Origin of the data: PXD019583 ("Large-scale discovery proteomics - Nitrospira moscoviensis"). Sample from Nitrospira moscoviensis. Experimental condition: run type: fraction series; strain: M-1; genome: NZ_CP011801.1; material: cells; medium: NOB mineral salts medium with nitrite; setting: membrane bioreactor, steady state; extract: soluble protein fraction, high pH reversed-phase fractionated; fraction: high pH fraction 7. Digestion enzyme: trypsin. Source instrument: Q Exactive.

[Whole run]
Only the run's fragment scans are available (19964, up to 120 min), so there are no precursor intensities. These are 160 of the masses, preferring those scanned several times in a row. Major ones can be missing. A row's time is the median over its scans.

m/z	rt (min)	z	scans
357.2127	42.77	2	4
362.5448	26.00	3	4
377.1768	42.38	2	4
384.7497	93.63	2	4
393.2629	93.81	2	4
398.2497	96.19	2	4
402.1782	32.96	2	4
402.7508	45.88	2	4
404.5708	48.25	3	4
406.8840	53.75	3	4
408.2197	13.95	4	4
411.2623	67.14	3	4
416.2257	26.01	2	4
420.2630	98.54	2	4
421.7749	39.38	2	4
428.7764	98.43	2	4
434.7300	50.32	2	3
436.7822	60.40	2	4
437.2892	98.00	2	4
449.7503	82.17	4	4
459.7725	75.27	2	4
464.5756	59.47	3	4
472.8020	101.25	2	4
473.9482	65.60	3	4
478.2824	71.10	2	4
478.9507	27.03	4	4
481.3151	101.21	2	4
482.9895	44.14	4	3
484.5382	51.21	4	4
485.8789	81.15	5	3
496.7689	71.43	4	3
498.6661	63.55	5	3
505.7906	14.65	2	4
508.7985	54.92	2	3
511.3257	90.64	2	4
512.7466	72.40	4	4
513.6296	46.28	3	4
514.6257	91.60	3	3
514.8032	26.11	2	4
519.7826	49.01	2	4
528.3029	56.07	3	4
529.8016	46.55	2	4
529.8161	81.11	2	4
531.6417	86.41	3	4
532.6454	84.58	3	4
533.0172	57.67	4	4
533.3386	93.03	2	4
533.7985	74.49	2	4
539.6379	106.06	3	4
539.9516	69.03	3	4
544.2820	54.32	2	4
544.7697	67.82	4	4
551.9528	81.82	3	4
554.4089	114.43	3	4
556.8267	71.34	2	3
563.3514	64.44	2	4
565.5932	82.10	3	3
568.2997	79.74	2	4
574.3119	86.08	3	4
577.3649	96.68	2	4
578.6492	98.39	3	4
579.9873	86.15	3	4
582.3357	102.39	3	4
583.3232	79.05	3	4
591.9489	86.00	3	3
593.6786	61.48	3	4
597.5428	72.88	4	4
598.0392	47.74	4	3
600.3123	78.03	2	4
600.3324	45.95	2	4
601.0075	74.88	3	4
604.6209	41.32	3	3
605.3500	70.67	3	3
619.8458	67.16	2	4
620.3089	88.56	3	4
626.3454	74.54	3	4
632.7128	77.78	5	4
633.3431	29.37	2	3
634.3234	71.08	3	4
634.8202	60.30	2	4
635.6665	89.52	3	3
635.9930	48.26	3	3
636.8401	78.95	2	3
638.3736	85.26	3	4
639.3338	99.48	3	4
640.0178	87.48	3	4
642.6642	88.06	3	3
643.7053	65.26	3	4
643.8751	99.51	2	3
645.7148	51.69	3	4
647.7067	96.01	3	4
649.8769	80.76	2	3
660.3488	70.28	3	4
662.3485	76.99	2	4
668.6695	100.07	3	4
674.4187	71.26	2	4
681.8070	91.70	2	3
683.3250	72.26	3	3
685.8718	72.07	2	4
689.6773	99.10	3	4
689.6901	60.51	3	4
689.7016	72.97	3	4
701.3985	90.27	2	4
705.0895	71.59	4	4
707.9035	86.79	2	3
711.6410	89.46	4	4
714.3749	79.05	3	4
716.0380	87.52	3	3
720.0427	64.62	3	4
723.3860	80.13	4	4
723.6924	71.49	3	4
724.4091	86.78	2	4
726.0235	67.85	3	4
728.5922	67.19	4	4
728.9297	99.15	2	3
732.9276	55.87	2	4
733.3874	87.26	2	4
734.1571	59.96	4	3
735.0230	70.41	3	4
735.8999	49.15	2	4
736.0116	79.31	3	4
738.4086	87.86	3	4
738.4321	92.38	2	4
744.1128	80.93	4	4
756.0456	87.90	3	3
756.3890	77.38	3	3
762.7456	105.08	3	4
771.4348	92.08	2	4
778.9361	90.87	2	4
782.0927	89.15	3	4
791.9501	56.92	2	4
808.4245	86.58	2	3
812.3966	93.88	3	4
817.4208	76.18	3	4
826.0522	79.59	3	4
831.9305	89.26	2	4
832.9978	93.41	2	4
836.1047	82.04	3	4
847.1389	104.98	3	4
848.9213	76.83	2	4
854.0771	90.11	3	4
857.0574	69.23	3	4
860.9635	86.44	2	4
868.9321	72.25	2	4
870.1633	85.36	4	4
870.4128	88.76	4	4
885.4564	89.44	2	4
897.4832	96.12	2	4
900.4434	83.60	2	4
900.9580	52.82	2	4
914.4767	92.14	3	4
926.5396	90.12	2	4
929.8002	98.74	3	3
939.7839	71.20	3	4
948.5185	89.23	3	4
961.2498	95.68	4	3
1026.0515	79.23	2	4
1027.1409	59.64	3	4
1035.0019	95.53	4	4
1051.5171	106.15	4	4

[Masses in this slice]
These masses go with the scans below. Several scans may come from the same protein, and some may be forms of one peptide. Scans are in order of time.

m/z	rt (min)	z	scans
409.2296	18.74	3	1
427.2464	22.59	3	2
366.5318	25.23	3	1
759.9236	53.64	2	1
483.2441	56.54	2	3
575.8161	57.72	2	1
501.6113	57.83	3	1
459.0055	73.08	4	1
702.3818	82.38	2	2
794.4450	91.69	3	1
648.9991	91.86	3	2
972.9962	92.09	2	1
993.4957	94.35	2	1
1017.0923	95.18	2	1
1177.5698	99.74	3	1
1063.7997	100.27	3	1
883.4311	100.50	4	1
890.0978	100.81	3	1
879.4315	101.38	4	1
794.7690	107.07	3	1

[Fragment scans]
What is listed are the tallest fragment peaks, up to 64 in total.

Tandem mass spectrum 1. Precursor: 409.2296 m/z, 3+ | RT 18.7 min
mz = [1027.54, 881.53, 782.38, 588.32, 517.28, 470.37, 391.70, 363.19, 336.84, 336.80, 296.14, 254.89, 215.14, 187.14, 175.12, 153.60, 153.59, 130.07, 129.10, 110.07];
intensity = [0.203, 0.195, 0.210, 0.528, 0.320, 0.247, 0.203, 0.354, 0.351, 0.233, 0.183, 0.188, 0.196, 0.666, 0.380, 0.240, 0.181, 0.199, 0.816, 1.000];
Peaks accounted for: imm H 110.07; y1+ 175.12; internal TL-CO 187.14; internal TL 215.14; y6++ 363.19; y7++ 391.70; y4+ 517.28; y5+ 588.32
Best match: KTLTGHAGWVR
P(correct): 99%
Protein: Uncharacterized protein (NITMOv2_3628, A0A0K2GGD6)

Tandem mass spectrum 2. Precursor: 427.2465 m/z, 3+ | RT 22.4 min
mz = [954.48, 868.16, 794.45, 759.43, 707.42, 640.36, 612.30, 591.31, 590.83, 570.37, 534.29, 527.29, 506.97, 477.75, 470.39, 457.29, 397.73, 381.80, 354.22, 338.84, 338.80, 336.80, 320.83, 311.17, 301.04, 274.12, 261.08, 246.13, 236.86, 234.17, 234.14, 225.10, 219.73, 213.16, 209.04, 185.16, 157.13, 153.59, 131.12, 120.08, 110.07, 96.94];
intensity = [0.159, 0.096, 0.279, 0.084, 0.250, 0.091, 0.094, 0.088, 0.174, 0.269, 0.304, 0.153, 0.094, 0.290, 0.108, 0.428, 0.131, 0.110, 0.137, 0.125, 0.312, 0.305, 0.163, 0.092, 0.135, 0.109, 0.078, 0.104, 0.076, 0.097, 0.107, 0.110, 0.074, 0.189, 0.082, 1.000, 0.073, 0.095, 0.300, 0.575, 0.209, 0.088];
Peaks accounted for: imm H 110.07; a2+ 185.16; b2+ 213.16; internal SH 225.10; internal LC[+57.0215]-CO 246.13; internal LC[+57.0215] 274.12; y6++ 354.22; y7++ 397.73; y4+ 457.29; y8++ 477.75; y9++ 534.29; y5+ 570.37; y10++ 590.83; prec++ 640.36; y6+ 707.42; y7+ 794.45; y8+ 954.48
Best match: VILC[+57.0215]SHLGRPK
P(correct): 99%
Protein: Phosphoglycerate kinase (pgk, A0A0K2G913)

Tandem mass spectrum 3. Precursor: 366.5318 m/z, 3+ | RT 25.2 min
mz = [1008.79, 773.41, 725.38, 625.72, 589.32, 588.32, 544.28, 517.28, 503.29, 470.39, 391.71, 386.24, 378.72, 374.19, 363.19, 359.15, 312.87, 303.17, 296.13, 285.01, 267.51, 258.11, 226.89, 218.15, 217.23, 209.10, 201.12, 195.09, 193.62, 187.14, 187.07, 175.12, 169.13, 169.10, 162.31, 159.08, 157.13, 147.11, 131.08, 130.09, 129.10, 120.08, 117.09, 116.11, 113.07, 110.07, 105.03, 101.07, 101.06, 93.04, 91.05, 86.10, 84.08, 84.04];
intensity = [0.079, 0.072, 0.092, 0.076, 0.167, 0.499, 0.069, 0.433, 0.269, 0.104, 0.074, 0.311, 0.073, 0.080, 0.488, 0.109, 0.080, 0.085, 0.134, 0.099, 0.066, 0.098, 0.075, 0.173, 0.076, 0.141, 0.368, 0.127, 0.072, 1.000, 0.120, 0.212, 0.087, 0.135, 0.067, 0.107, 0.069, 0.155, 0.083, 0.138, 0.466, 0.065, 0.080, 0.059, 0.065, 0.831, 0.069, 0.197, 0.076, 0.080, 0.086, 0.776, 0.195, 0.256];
Against scan 1, the neutral mass is about 128.09 Da lighter. Recurring here: scan 1's y1+, y4+, y5+, y6++ and y7++.
Peaks accounted for: imm L/I 86.10; imm H 110.07; internal TG-CO 131.08; internal TG 159.08; y1+ 175.12; a2+ 187.14; internal GH 195.09; internal HA 209.10; internal TGH 296.13; y6++ 363.19; y7++ 391.71; y4+ 517.28; y5+ 588.32; y6+ 725.38
Best match: TLTGHAGWVR
P(correct): 99%
Protein: Uncharacterized protein (NITMOv2_3628, A0A0K2GGD6)

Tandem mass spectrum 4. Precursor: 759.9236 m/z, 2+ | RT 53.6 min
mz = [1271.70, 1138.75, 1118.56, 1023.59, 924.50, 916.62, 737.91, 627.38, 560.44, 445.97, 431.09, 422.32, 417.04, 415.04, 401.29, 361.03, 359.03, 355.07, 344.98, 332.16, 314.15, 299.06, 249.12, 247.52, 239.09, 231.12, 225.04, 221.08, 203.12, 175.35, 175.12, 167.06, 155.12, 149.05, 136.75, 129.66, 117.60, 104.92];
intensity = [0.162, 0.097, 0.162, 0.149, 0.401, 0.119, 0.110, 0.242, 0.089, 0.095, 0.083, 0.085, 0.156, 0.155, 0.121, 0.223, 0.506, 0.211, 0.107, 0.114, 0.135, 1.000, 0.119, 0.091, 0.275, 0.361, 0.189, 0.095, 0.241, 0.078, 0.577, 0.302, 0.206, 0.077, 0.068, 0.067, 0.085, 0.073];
Peaks accounted for: y1+ 175.12; a2+ 203.12; b2+ 231.12; b3-H2O+ 314.15; b3+ 332.16; y3+ 401.29; y5+ 627.38; y9-NH3+ 1023.59; b10+ 1118.56; y11-NH3+ 1271.70
Best match: VMTFVGTRPEIIR
P(correct): 90%
Protein: UDP-N-acetylglucosamine 2-epimerase (NITMOv2_3487, A0A0K2GG94)

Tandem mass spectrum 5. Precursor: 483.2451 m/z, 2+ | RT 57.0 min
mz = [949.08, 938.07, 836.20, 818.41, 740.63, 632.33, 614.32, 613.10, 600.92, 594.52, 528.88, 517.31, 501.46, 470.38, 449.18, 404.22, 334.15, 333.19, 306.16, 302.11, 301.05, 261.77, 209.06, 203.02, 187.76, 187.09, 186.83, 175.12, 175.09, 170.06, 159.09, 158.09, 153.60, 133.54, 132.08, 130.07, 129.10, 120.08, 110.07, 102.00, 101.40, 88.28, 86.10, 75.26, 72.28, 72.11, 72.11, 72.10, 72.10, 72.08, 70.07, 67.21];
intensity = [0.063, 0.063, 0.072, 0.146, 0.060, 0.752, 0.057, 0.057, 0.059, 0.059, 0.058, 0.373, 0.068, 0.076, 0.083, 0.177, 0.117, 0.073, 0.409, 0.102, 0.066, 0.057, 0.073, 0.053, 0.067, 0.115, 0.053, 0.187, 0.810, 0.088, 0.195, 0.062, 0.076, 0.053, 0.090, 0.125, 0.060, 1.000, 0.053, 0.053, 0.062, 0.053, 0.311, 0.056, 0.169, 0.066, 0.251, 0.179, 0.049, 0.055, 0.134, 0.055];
Peaks accounted for: imm L/I 86.10; imm F 120.08; y1-NH3+ 158.09; imm W 159.09; y1+ 175.12; internal WD 302.11; a2+ 306.16; y3+ 333.19; b2+ 334.15; y4+ 404.22; b3+ 449.18; y5+ 517.31; y6-H2O+ 614.32; y6+ 632.33; y7+ 818.41
Best match: FWDLATGR
P(correct): 99%
Protein: Uncharacterized protein (NITMOv2_3628, A0A0K2GGD6)

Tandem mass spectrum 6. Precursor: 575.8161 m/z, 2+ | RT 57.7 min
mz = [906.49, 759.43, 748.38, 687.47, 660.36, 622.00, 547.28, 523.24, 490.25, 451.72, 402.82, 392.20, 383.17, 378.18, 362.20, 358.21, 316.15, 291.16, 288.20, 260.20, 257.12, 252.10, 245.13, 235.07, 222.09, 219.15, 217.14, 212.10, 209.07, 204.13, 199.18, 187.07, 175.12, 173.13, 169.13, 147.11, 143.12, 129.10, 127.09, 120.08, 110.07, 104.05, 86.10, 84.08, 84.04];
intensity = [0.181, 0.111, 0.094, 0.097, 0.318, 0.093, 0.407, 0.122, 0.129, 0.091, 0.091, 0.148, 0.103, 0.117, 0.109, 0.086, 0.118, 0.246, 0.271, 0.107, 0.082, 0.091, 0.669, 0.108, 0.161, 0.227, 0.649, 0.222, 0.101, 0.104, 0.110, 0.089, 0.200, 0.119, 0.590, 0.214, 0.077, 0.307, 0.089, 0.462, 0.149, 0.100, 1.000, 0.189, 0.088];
Peaks accounted for: imm K-NH3 84.08; imm L/I 86.10; imm M 104.05; imm F 120.08; y1-H2O+ 129.10; y1+ 147.11; y2+ 204.13; a2+ 217.14; b2+ 245.13; internal GGAA 257.12; y3+ 291.16; y4+ 362.20; internal MFV 378.18; b3+ 392.20; y6+ 490.25; y7+ 547.28; y8+ 660.36; y9+ 759.43; y10+ 906.49
Best match: IMFVLGGAASGK
P(correct): 99%
Protein: Adenosylcobinamide kinase (cobU, A0A0K2GBB1)

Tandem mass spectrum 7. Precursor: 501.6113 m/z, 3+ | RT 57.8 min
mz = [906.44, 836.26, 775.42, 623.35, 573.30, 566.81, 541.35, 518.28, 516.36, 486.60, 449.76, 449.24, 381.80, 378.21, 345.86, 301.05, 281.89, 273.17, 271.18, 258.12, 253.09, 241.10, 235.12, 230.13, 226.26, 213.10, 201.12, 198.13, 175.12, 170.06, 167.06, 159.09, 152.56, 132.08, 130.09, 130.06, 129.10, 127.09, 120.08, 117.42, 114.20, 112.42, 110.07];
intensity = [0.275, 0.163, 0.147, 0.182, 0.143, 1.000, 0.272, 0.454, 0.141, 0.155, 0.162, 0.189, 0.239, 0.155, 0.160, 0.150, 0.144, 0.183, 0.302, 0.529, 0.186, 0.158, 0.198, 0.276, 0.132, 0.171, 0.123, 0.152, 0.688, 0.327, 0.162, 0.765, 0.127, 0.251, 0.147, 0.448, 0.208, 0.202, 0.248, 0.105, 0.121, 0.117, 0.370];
Peaks accounted for: imm H 110.07; imm W 159.09; y1+ 175.12; a2+ 230.13; internal PH 235.12; internal HD 253.09; b2+ 258.12; y4++ 271.18; y9+++ 378.21; y7++ 449.76; y8++ 518.28; y4+ 541.35; y9++ 566.81; y10++ 623.35
Best match: WALPHDLEPLRR
P(correct): 99%
Protein: Putative Uroporphyrinogen III synthase HemD (NITMOv2_4528, A0A0K2GJX4)

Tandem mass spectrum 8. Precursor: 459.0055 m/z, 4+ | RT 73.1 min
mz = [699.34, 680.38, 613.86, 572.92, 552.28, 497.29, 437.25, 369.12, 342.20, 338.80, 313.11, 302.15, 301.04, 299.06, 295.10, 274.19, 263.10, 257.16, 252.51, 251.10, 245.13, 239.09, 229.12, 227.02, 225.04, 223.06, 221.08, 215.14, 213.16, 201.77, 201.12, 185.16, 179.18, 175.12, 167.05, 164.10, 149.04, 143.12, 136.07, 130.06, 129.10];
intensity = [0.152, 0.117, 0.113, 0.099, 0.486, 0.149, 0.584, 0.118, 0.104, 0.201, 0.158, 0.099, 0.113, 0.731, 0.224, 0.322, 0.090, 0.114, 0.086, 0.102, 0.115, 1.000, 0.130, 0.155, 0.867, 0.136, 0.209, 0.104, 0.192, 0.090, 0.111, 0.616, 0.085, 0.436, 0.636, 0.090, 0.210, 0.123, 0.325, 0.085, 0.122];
Peaks accounted for: imm Y 136.07; y1+ 175.12; a2+ 185.16; b2+ 213.16; y2-NH3+ 257.16; y2+ 274.19; internal PFG 302.15; b3+ 342.20; y3+ 437.25; y4+ 552.28; y5+ 699.34
Best match: LVELHKPFGLFDYVR
P(correct): 99%
Protein: UDP-N-acetylglucosamine 2-epimerase (NITMOv2_3487, A0A0K2GG94)

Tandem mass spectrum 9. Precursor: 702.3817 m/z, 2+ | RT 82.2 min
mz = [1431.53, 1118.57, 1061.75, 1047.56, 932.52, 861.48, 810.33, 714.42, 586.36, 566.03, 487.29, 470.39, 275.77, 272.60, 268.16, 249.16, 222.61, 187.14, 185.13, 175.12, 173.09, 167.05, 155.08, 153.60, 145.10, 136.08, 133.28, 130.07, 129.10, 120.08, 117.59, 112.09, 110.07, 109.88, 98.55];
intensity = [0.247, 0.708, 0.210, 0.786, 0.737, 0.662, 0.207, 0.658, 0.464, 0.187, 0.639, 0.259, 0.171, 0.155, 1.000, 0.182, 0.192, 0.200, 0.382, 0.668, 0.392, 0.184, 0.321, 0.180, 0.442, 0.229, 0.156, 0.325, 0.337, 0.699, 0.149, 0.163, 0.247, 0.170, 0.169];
Peaks accounted for: imm R-NH3 112.09; imm F 120.08; a2+ 145.10; b2-H2O+ 155.08; b2+ 173.09; y1+ 175.12; internal LA 185.13; b3-H2O+ 268.16; y4+ 487.29; y5+ 586.36; y6+ 714.42; y7+ 861.48; y8+ 932.52; y9+ 1047.56; y10+ 1118.57
Best match: ATLADAFQVALQR
P(correct): 99%
Protein: Putative RsbT co-antagonist protein rsbRA (NITMOv2_2687, A0A0K2GE18)

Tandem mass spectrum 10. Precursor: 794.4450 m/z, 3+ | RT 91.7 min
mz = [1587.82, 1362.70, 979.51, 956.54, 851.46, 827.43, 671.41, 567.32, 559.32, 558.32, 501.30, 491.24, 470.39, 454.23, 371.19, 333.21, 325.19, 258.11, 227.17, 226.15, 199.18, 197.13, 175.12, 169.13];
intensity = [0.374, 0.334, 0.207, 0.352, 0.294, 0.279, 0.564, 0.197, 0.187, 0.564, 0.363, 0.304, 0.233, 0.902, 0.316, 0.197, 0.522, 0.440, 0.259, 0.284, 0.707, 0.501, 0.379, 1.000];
Peaks accounted for: internal PV-CO 169.13; internal PV 197.13; a2+ 199.18; internal PK 226.15; b2+ 227.17; internal QE 258.11; internal PVQ 325.19; y3+ 333.21; internal QEI 371.19; internal PVQE 454.23; y5+ 501.30; y6+ 558.32; y7+ 671.41; y10+ 956.54; y18++ 979.51; y13+ 1362.70; y15+ 1587.82
Best match: ILPVQEIPKGWYGLDIGPASVK via the M+1 peak
P(correct): 90%
Protein: Phosphoglycerate kinase (pgk, A0A0K2G913)

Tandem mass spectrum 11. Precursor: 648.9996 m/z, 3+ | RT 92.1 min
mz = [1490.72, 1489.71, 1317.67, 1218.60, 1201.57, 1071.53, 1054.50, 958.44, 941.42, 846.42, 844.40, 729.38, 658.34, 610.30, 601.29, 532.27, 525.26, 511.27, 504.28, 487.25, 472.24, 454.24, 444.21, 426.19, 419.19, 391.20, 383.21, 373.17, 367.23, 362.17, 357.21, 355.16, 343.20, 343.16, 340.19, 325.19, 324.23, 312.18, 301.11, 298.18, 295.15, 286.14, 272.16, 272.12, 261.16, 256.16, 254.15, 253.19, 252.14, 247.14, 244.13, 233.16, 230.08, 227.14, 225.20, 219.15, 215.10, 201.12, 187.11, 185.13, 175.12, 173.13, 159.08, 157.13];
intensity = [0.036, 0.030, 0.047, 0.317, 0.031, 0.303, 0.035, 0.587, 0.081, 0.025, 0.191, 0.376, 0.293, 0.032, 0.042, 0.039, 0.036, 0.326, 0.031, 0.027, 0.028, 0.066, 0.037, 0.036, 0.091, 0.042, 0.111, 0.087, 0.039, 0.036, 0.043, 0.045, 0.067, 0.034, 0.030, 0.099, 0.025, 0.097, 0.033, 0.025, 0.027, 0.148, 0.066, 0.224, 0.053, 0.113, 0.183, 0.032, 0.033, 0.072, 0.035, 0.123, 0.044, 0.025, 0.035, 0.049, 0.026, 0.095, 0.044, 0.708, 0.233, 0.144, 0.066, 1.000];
Peaks accounted for: a2+ 157.13; internal AS 159.08; internal SL-CO 173.13; y1+ 175.12; b2+ 185.13; internal DV-CO 187.11; internal SL 201.12; internal DV 215.10; internal VF-CO 219.15; internal ND 230.08; internal FI-CO 233.16; internal VF 247.14; internal LAS-H2O 254.15; b3+ 256.16; internal FI 261.16; internal GDV 272.12; internal LAS 272.16; internal LGD 286.14; y2-NH3+ 295.15; internal NDA 301.11; y2+ 312.18; b4-H2O+ 325.19; internal IND 343.16; b4+ 343.20; internal DVF 362.17; internal SLGD 373.17; y3+ 383.21; internal GDVF 419.19; y5+ 511.27; y11-NH3++ 601.29; y6+ 658.34; y7+ 729.38; y8+ 844.40; y9-NH3+ 941.42; y9+ 958.44; y10-NH3+ 1054.50; y10+ 1071.53; y11-NH3+ 1201.57; y11+ 1218.60; y12+ 1317.67; y14+ 1489.71; y14+ M+1 1490.72
Best match: ALASLGDVFINDAFGAAHR
P(correct): 99%
Protein: Phosphoglycerate kinase (pgk, A0A0K2G913)

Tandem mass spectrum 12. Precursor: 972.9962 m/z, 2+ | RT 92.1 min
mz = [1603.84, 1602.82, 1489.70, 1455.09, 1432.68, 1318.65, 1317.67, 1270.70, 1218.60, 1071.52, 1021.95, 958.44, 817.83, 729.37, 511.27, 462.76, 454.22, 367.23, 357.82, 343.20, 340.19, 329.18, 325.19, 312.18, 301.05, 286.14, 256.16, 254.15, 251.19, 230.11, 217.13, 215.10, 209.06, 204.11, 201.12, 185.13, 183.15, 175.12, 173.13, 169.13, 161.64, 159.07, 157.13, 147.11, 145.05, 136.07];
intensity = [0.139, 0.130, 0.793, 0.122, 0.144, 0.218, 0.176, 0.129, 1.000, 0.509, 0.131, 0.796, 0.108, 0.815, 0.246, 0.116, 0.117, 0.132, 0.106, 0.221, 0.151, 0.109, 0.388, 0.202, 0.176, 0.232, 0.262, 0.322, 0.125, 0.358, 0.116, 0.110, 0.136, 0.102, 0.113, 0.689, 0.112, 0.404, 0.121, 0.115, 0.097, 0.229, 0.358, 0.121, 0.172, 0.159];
Same neutral mass as scan 11, in a different charge state and at about the same time. Recurring here: that scan's y2+, y5+, y7+, y9+, y10+, y11+, y12+ and y14+.
Peaks accounted for: a2+ 157.13; internal AS 159.07; internal SL-CO 173.13; y1+ 175.12; b2+ 185.13; internal SL 201.12; internal DV 215.10; b3+ 256.16; internal LGD 286.14; y2+ 312.18; b4-H2O+ 325.19; internal ASLG 329.18; b4+ 343.20; y5+ 511.27; y7+ 729.37; y9+ 958.44; y10+ 1071.52; y11+ 1218.60; y12+ 1317.67; y13+ 1432.68; y14+ 1489.70; y15+ 1602.82
Best match: ALASLGDVFINDAFGAAHR
P(correct): 99%
Protein: Phosphoglycerate kinase (pgk, A0A0K2G913)

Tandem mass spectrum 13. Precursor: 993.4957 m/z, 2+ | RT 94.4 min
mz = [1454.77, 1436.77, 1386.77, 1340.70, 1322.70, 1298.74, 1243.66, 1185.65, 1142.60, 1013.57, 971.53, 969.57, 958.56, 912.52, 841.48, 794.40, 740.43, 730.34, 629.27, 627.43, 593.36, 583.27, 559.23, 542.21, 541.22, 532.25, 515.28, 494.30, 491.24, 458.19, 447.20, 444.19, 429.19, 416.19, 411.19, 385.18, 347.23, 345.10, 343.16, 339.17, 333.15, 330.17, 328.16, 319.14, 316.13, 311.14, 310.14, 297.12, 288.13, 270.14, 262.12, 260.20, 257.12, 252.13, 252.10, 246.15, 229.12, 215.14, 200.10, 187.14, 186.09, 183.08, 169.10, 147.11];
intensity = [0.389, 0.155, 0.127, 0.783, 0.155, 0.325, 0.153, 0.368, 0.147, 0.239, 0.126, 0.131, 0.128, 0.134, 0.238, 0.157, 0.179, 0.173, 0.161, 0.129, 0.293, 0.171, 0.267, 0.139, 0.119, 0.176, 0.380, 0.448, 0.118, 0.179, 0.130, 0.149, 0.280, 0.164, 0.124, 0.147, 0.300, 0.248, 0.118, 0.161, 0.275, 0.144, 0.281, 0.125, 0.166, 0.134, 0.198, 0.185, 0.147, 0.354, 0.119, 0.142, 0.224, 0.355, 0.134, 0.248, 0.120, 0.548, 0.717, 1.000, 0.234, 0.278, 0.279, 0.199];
Peaks accounted for: y1+ 147.11; b2-NH3+ 183.08; b2+ 200.10; y2+ 260.20; b3-NH3+ 311.14; internal GFN 319.14; b3+ 328.16; internal QGF 333.15; y3+ 347.23; b4+ 385.18; internal GFNP 416.19; internal QGFN 447.20; y4+ 494.30; b5+ 532.25; y5+ 593.36; b6-NH3+ 629.27; y6+ 740.43; y7+ 841.48; y8+ 912.52; y9+ 1013.57; y10+ 1142.60; y11+ 1243.66; y12-H2O+ 1322.70; y12+ 1340.70; y13+ 1454.77
Best match: AQQGFNPTETATFVFSLK
P(correct): 99%
Protein: Putative RsbT co-antagonist protein rsbRA (NITMOv2_2687, A0A0K2GE18)

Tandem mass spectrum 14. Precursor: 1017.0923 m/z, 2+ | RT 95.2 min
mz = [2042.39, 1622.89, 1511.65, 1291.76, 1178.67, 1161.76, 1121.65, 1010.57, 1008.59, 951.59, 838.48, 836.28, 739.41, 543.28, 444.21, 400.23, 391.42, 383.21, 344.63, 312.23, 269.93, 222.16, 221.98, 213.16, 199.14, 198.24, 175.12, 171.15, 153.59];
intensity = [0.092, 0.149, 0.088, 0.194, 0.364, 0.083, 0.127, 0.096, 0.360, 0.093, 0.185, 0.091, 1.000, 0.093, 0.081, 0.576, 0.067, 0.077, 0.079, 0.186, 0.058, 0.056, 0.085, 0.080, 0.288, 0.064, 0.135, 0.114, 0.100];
Peaks accounted for: a2+ 171.15; y1+ 175.12; b2+ 199.14; internal VI 213.16; b3+ 312.23; y4-NH3+ 383.21; y4+ 400.23; internal SNEL 444.21; y7+ 739.41; y8+ 838.48; y10+ 1008.59; y11+ 1121.65; y12+ 1178.67; y13+ 1291.76
Best match: VVIVSNELGLGLVPLEPAGR via the M+1 peak
P(correct): 95%
Alternatives: VVIVSN[+0.9840]ELGLGLVPLEPAGR [5%]
Either deamidation, or the instrument picked a heavier isotope.
Protein: Adenosylcobinamide kinase (cobU, A0A0K2GBB1)

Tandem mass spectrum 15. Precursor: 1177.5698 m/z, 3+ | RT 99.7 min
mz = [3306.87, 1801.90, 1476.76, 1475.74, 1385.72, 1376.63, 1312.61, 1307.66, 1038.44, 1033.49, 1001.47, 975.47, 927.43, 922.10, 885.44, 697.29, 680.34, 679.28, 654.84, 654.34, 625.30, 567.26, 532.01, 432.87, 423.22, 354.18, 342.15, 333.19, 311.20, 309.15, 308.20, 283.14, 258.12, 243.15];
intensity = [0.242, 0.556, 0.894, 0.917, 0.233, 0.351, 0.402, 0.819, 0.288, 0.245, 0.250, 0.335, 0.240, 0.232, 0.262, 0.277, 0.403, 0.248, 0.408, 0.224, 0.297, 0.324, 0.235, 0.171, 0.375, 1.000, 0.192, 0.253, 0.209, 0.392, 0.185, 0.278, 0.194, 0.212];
Peaks accounted for: internal QPG 283.14; internal PPI 308.20; y2+ 333.19; internal PGAQ 354.18; internal PPID 423.22; internal PPM[+15.9949]PGA 567.26; y4+ 625.30; y10++ 654.34; b6-H2O+ 679.28; b6+ 697.29; y6+ 885.44; b9+ 1038.44; y10+ 1307.66; b13+ 1376.63; y12+ 1475.74; y16+ 1801.90
Best match: PEHTMTPPM[+15.9949]PGAIPGAQPGTAPAPPIDFLEYWK
P(correct): 90%
Protein: Uncharacterized protein (NITMOv2_3628, A0A0K2GGD6)

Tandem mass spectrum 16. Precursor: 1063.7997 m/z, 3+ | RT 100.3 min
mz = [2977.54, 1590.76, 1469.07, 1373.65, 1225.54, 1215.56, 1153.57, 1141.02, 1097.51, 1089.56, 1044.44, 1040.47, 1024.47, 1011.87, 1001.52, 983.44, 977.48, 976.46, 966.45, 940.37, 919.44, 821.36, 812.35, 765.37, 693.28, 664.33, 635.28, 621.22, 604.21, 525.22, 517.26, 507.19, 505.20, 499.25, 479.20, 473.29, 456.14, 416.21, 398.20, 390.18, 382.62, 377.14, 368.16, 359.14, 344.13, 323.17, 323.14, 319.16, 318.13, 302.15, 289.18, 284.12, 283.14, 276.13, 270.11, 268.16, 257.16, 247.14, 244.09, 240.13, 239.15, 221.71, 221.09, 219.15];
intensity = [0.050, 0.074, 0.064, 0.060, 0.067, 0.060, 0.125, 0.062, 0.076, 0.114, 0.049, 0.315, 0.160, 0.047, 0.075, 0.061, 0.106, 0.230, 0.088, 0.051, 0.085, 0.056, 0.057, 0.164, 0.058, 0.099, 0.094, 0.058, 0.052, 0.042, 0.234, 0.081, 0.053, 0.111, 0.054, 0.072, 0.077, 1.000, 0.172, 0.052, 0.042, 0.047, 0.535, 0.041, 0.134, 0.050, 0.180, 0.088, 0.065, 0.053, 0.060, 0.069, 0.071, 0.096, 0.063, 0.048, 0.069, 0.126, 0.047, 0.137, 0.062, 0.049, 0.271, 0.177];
Peaks accounted for: internal FV-CO 219.15; b2+ 221.09; internal FV 247.14; internal QK 257.16; internal PDG 270.11; internal FQ 276.13; y3+ 319.16; internal PMD 344.13; b3+ 368.16; internal DGGF 377.14; internal GGFQ 390.18; y4-H2O+ 398.20; y4+ 416.21; y5-H2O+ 499.25; y5+ 517.26; y6+ 664.33; y7+ 765.37; y9-CH4SO+ 919.44; b9+ 940.37; y10-CH4SO+ 976.46; y9+ 983.44; y10+ 1040.47; y11-CH4SO+ 1089.56
Best match: GYFVEDDGGFQKPMDYWIGAM[+15.9949]TFTPDGK via the M+1 peak
P(correct): 85%
Protein: Uncharacterized protein (NITMOv2_3628, A0A0K2GGD6)

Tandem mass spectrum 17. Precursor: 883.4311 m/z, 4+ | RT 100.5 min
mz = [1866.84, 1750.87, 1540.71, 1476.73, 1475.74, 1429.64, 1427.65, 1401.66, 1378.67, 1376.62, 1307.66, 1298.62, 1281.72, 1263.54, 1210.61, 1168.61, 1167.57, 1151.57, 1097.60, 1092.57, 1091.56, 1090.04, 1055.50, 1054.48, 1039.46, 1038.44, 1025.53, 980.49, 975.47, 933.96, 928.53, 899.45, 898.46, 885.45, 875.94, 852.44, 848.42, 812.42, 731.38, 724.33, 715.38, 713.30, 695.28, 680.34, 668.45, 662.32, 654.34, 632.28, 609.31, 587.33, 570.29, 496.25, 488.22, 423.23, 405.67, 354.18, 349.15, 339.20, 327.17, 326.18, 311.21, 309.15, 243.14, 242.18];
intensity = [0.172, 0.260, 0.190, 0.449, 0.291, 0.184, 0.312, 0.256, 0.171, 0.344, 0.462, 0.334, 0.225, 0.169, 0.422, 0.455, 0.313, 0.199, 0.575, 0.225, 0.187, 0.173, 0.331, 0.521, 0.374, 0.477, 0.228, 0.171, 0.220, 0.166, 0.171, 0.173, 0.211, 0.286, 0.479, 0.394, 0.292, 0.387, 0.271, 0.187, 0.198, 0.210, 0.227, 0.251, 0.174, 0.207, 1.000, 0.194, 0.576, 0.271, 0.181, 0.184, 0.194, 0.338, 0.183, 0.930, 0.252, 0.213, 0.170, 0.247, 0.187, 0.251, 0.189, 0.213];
The same neutral mass as scan 15, at another charge. A modification may sit on another residue here, which would move the fragments between the two sites. Shared peaks include scan 15's b9+, b13+, y6+, y10+, y10++ and y12+.
Peaks accounted for: internal PGAI 339.20; internal PGAQ 354.18; b7++ 405.67; internal PPID 423.23; y3+ 496.25; internal PPIDF 570.29; b12++ 632.28; y10++ 654.34; b6-H2O+ 695.28; b6+ 713.30; y6+ 885.45; b9+ 1038.44; y9+ 1210.61; b12+ 1263.54; y10+ 1307.66; b13+ 1376.62; y12+ 1475.74; b19-NH3+ 1866.84
Best match: PEHTM[+15.9949]TPPMPGAIPGAQPGTAPAPPIDFLEYWK
P(correct): 90%
Protein: Uncharacterized protein (NITMOv2_3628, A0A0K2GGD6)
Likely co-fragmented peptide: IKNNEAIDPLIEMLSDKDWFTR (3+, m/z 883.45): b2+ 242.18; y4+ 609.31; y6+ 852.44; b8+ 898.46; y9+ 1167.57; y10+ 1298.62; y11+ 1427.65

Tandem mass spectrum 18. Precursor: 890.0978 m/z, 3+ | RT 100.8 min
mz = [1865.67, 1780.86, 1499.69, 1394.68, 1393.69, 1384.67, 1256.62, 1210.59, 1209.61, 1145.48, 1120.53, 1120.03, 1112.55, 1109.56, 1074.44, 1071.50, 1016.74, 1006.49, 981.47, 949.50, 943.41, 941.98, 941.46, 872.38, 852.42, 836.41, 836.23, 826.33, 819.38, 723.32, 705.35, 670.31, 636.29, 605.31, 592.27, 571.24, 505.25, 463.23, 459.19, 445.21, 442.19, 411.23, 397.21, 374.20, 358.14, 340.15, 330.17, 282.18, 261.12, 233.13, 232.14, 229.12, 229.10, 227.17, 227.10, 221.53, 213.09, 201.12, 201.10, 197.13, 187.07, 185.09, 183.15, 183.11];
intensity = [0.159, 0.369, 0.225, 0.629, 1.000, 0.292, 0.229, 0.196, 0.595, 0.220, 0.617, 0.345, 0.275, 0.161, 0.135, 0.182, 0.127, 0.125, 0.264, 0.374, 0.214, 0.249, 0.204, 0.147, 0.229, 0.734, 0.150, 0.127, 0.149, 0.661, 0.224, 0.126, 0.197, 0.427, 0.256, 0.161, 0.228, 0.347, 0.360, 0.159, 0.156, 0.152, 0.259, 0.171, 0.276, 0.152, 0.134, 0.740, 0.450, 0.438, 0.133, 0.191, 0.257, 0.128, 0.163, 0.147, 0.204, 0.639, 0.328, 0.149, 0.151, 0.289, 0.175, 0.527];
Peaks accounted for: b2-H2O+ 183.11; b2+ 201.12; y2+ 232.14; b3-H2O+ 282.18; internal TVE 330.17; internal EPM 358.14; internal PALD 397.21; b4-H2O+ 411.23; y5-H2O+ 445.21; internal PMET 459.19; y5+ 463.23; y6+ 592.27; y7+ 705.35; y8+ 852.42; y17++ 941.46; y9+ 981.47; y19++ 1071.50; y10+ 1109.56; y20++ 1120.03; y20++ M+1 1120.53; y11+ 1256.62; y12+ 1384.67; b13-H2O+ 1393.69; b13-NH3+ 1394.68; y13+ 1499.69; y16+ 1780.86
Best match: VTVEPMETPALDQFKEFLEGSSGR via the M+1 peak
P(correct): 99%
Protein: Pyruvate dehydrogenase E1 component (pdhA, A0A0K2GIK6)

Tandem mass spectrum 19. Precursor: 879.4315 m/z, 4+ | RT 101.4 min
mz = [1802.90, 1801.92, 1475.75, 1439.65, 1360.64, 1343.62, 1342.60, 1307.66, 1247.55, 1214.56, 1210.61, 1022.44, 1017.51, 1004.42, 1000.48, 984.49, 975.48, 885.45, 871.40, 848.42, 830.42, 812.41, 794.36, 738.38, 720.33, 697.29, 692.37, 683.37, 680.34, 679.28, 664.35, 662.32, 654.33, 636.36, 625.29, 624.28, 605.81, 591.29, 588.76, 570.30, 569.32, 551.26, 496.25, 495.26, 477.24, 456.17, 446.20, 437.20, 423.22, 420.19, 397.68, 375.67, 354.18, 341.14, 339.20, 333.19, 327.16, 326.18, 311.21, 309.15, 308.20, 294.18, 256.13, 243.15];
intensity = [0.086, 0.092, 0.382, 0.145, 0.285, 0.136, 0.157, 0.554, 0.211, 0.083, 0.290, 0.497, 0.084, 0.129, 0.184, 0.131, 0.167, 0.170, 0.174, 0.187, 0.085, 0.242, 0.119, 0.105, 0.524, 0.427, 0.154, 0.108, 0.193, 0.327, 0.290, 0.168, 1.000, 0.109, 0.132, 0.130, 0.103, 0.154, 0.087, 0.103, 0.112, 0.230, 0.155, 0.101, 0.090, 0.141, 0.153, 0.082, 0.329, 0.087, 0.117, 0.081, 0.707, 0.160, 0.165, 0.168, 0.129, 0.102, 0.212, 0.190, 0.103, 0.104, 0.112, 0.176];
Against scan 15, this peptide measures about 15.99 Da lighter. Recurring here: scan 15's b6+, y2+, y4+, y6+, y10+, y10++, y12+ and y16+. Shifted by that mass: that scan's b9+ to 1022.44, b13+ to 1360.64.
Peaks accounted for: internal PGT 256.13; internal PPI 308.20; internal PGTA 327.16; y2+ 333.19; internal PGAI 339.20; internal PGAQ 354.18; b7++ 397.68; internal PPID 423.22; b8-H2O++ 437.20; b8++ 446.20; y3+ 496.25; internal PPMPGA 551.26; b11++ 588.76; y9++ 605.81; b12++ 624.28; y4+ 625.29; y10++ 654.33; b6-H2O+ 679.28; internal PPIDFL 683.37; b6+ 697.29; y5+ 738.38; y6+ 885.45; y7+ 1000.48; b9-H2O+ 1004.42; b9+ 1022.44; y9+ 1210.61; b12+ 1247.55; y10+ 1307.66; b13+ 1360.64; y12+ 1475.75; y16+ 1801.92
Best match: PEHTMTPPMPGAIPGAQPGTAPAPPIDFLEYWK
P(correct): 99%
Protein: Uncharacterized protein (NITMOv2_3628, A0A0K2GGD6)
Likely co-fragmented peptide: LGFPGADDLGNMFQFK (2+, m/z 878.92): y2+ 294.18; y7+ 871.40; y8+ 984.49; y12+ 1342.60; y13+ 1439.65

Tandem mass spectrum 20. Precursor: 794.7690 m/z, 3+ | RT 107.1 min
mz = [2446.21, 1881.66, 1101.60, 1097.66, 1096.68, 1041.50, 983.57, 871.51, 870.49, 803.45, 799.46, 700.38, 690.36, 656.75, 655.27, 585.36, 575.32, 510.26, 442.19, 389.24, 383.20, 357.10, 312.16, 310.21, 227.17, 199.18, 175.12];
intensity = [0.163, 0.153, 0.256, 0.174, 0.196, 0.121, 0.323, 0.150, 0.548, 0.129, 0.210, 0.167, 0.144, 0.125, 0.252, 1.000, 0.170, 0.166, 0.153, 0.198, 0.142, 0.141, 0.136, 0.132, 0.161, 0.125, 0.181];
Peaks accounted for: internal IL-CO 199.18; internal IL 227.17; internal VDP 312.16; y3+ 389.24; b6-H2O+ 510.26; y5+ 585.36; y6+ 700.38; y7+ 799.46; y8+ 870.49; y9+ 983.57; b11-H2O+ 1041.50
Best match: AAGQTVMETIGNILIAVDPVLEK
P(correct): 90%
Protein: UDP-N-acetylglucosamine 2-epimerase (NITMOv2_3487, A0A0K2GG94)

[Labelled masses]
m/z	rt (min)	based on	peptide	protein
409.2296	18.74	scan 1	KTLTGHAGWVR	Uncharacterized protein (A0A0K2GGD6)
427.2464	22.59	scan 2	VILC[+57.0215]SHLGRPK	pgk
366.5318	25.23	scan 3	TLTGHAGWVR	Uncharacterized protein (A0A0K2GGD6)
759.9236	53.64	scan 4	VMTFVGTRPEIIR	UDP-N-acetylglucosamine 2-epimerase (A0A0K2GG94)
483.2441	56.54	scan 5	FWDLATGR	Uncharacterized protein (A0A0K2GGD6)
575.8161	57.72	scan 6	IMFVLGGAASGK	cobU
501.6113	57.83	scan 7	WALPHDLEPLRR	Putative Uroporphyrinogen III synthase HemD (A0A0K2GJX4)
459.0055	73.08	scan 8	LVELHKPFGLFDYVR	UDP-N-acetylglucosamine 2-epimerase (A0A0K2GG94)
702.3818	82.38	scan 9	ATLADAFQVALQR	Putative RsbT co-antagonist protein rsbRA (A0A0K2GE18)
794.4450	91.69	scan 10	ILPVQEIPKGWYGLDIGPASVK via the M+1 peak	pgk
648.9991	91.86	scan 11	ALASLGDVFINDAFGAAHR	pgk
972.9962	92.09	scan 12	ALASLGDVFINDAFGAAHR	pgk
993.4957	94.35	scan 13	AQQGFNPTETATFVFSLK	Putative RsbT co-antagonist protein rsbRA (A0A0K2GE18)
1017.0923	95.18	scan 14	VVIVSNELGLGLVPLEPAGR via the M+1 peak	cobU
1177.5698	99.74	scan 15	PEHTMTPPM[+15.9949]PGAIPGAQPGTAPAPPIDFLEYWK	Uncharacterized protein (A0A0K2GGD6)
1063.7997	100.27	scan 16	GYFVEDDGGFQKPMDYWIGAM[+15.9949]TFTPDGK via the M+1 peak	Uncharacterized protein (A0A0K2GGD6)
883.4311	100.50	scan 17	PEHTM[+15.9949]TPPMPGAIPGAQPGTAPAPPIDFLEYWK	Uncharacterized protein (A0A0K2GGD6)
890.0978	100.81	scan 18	VTVEPMETPALDQFKEFLEGSSGR via the M+1 peak	pdhA
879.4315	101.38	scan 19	PEHTMTPPMPGAIPGAQPGTAPAPPIDFLEYWK	Uncharacterized protein (A0A0K2GGD6)
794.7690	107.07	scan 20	AAGQTVMETIGNILIAVDPVLEK	UDP-N-acetylglucosamine 2-epimerase (A0A0K2GG94)

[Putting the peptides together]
- Scans 1, 3, 5, 15, 16, 17 and 19: 5 peptides of Uncharacterized protein (NITMOv2_3628, A0A0K2GGD6). These scans cover residues 2-34, 233-260, 283-293 and 315-322 of its 366 residues.
- Scans 2, 10, 11 and 12: 3 peptides of Phosphoglycerate kinase (pgk, A0A0K2G913). These scans cover residues 57-67, 136-154 and 284-305 of its 399 residues.
- Scans 4, 8 and 20: 3 peptides of UDP-N-acetylglucosamine 2-epimerase (NITMOv2_3487, A0A0K2GG94). These scans cover residues 7-19, 65-87 and 257-271 of its 376 residues.
- Scans 6 and 14: 2 peptides of Adenosylcobinamide kinase (cobU, A0A0K2GBB1). These scans cover residues 9-20 and 163-182 of its 214 residues.
- Scans 9 and 13: 2 peptides of Putative RsbT co-antagonist protein rsbRA (NITMOv2_2687, A0A0K2GE18). These scans cover residues 83-100 and 261-273 of its 284 residues.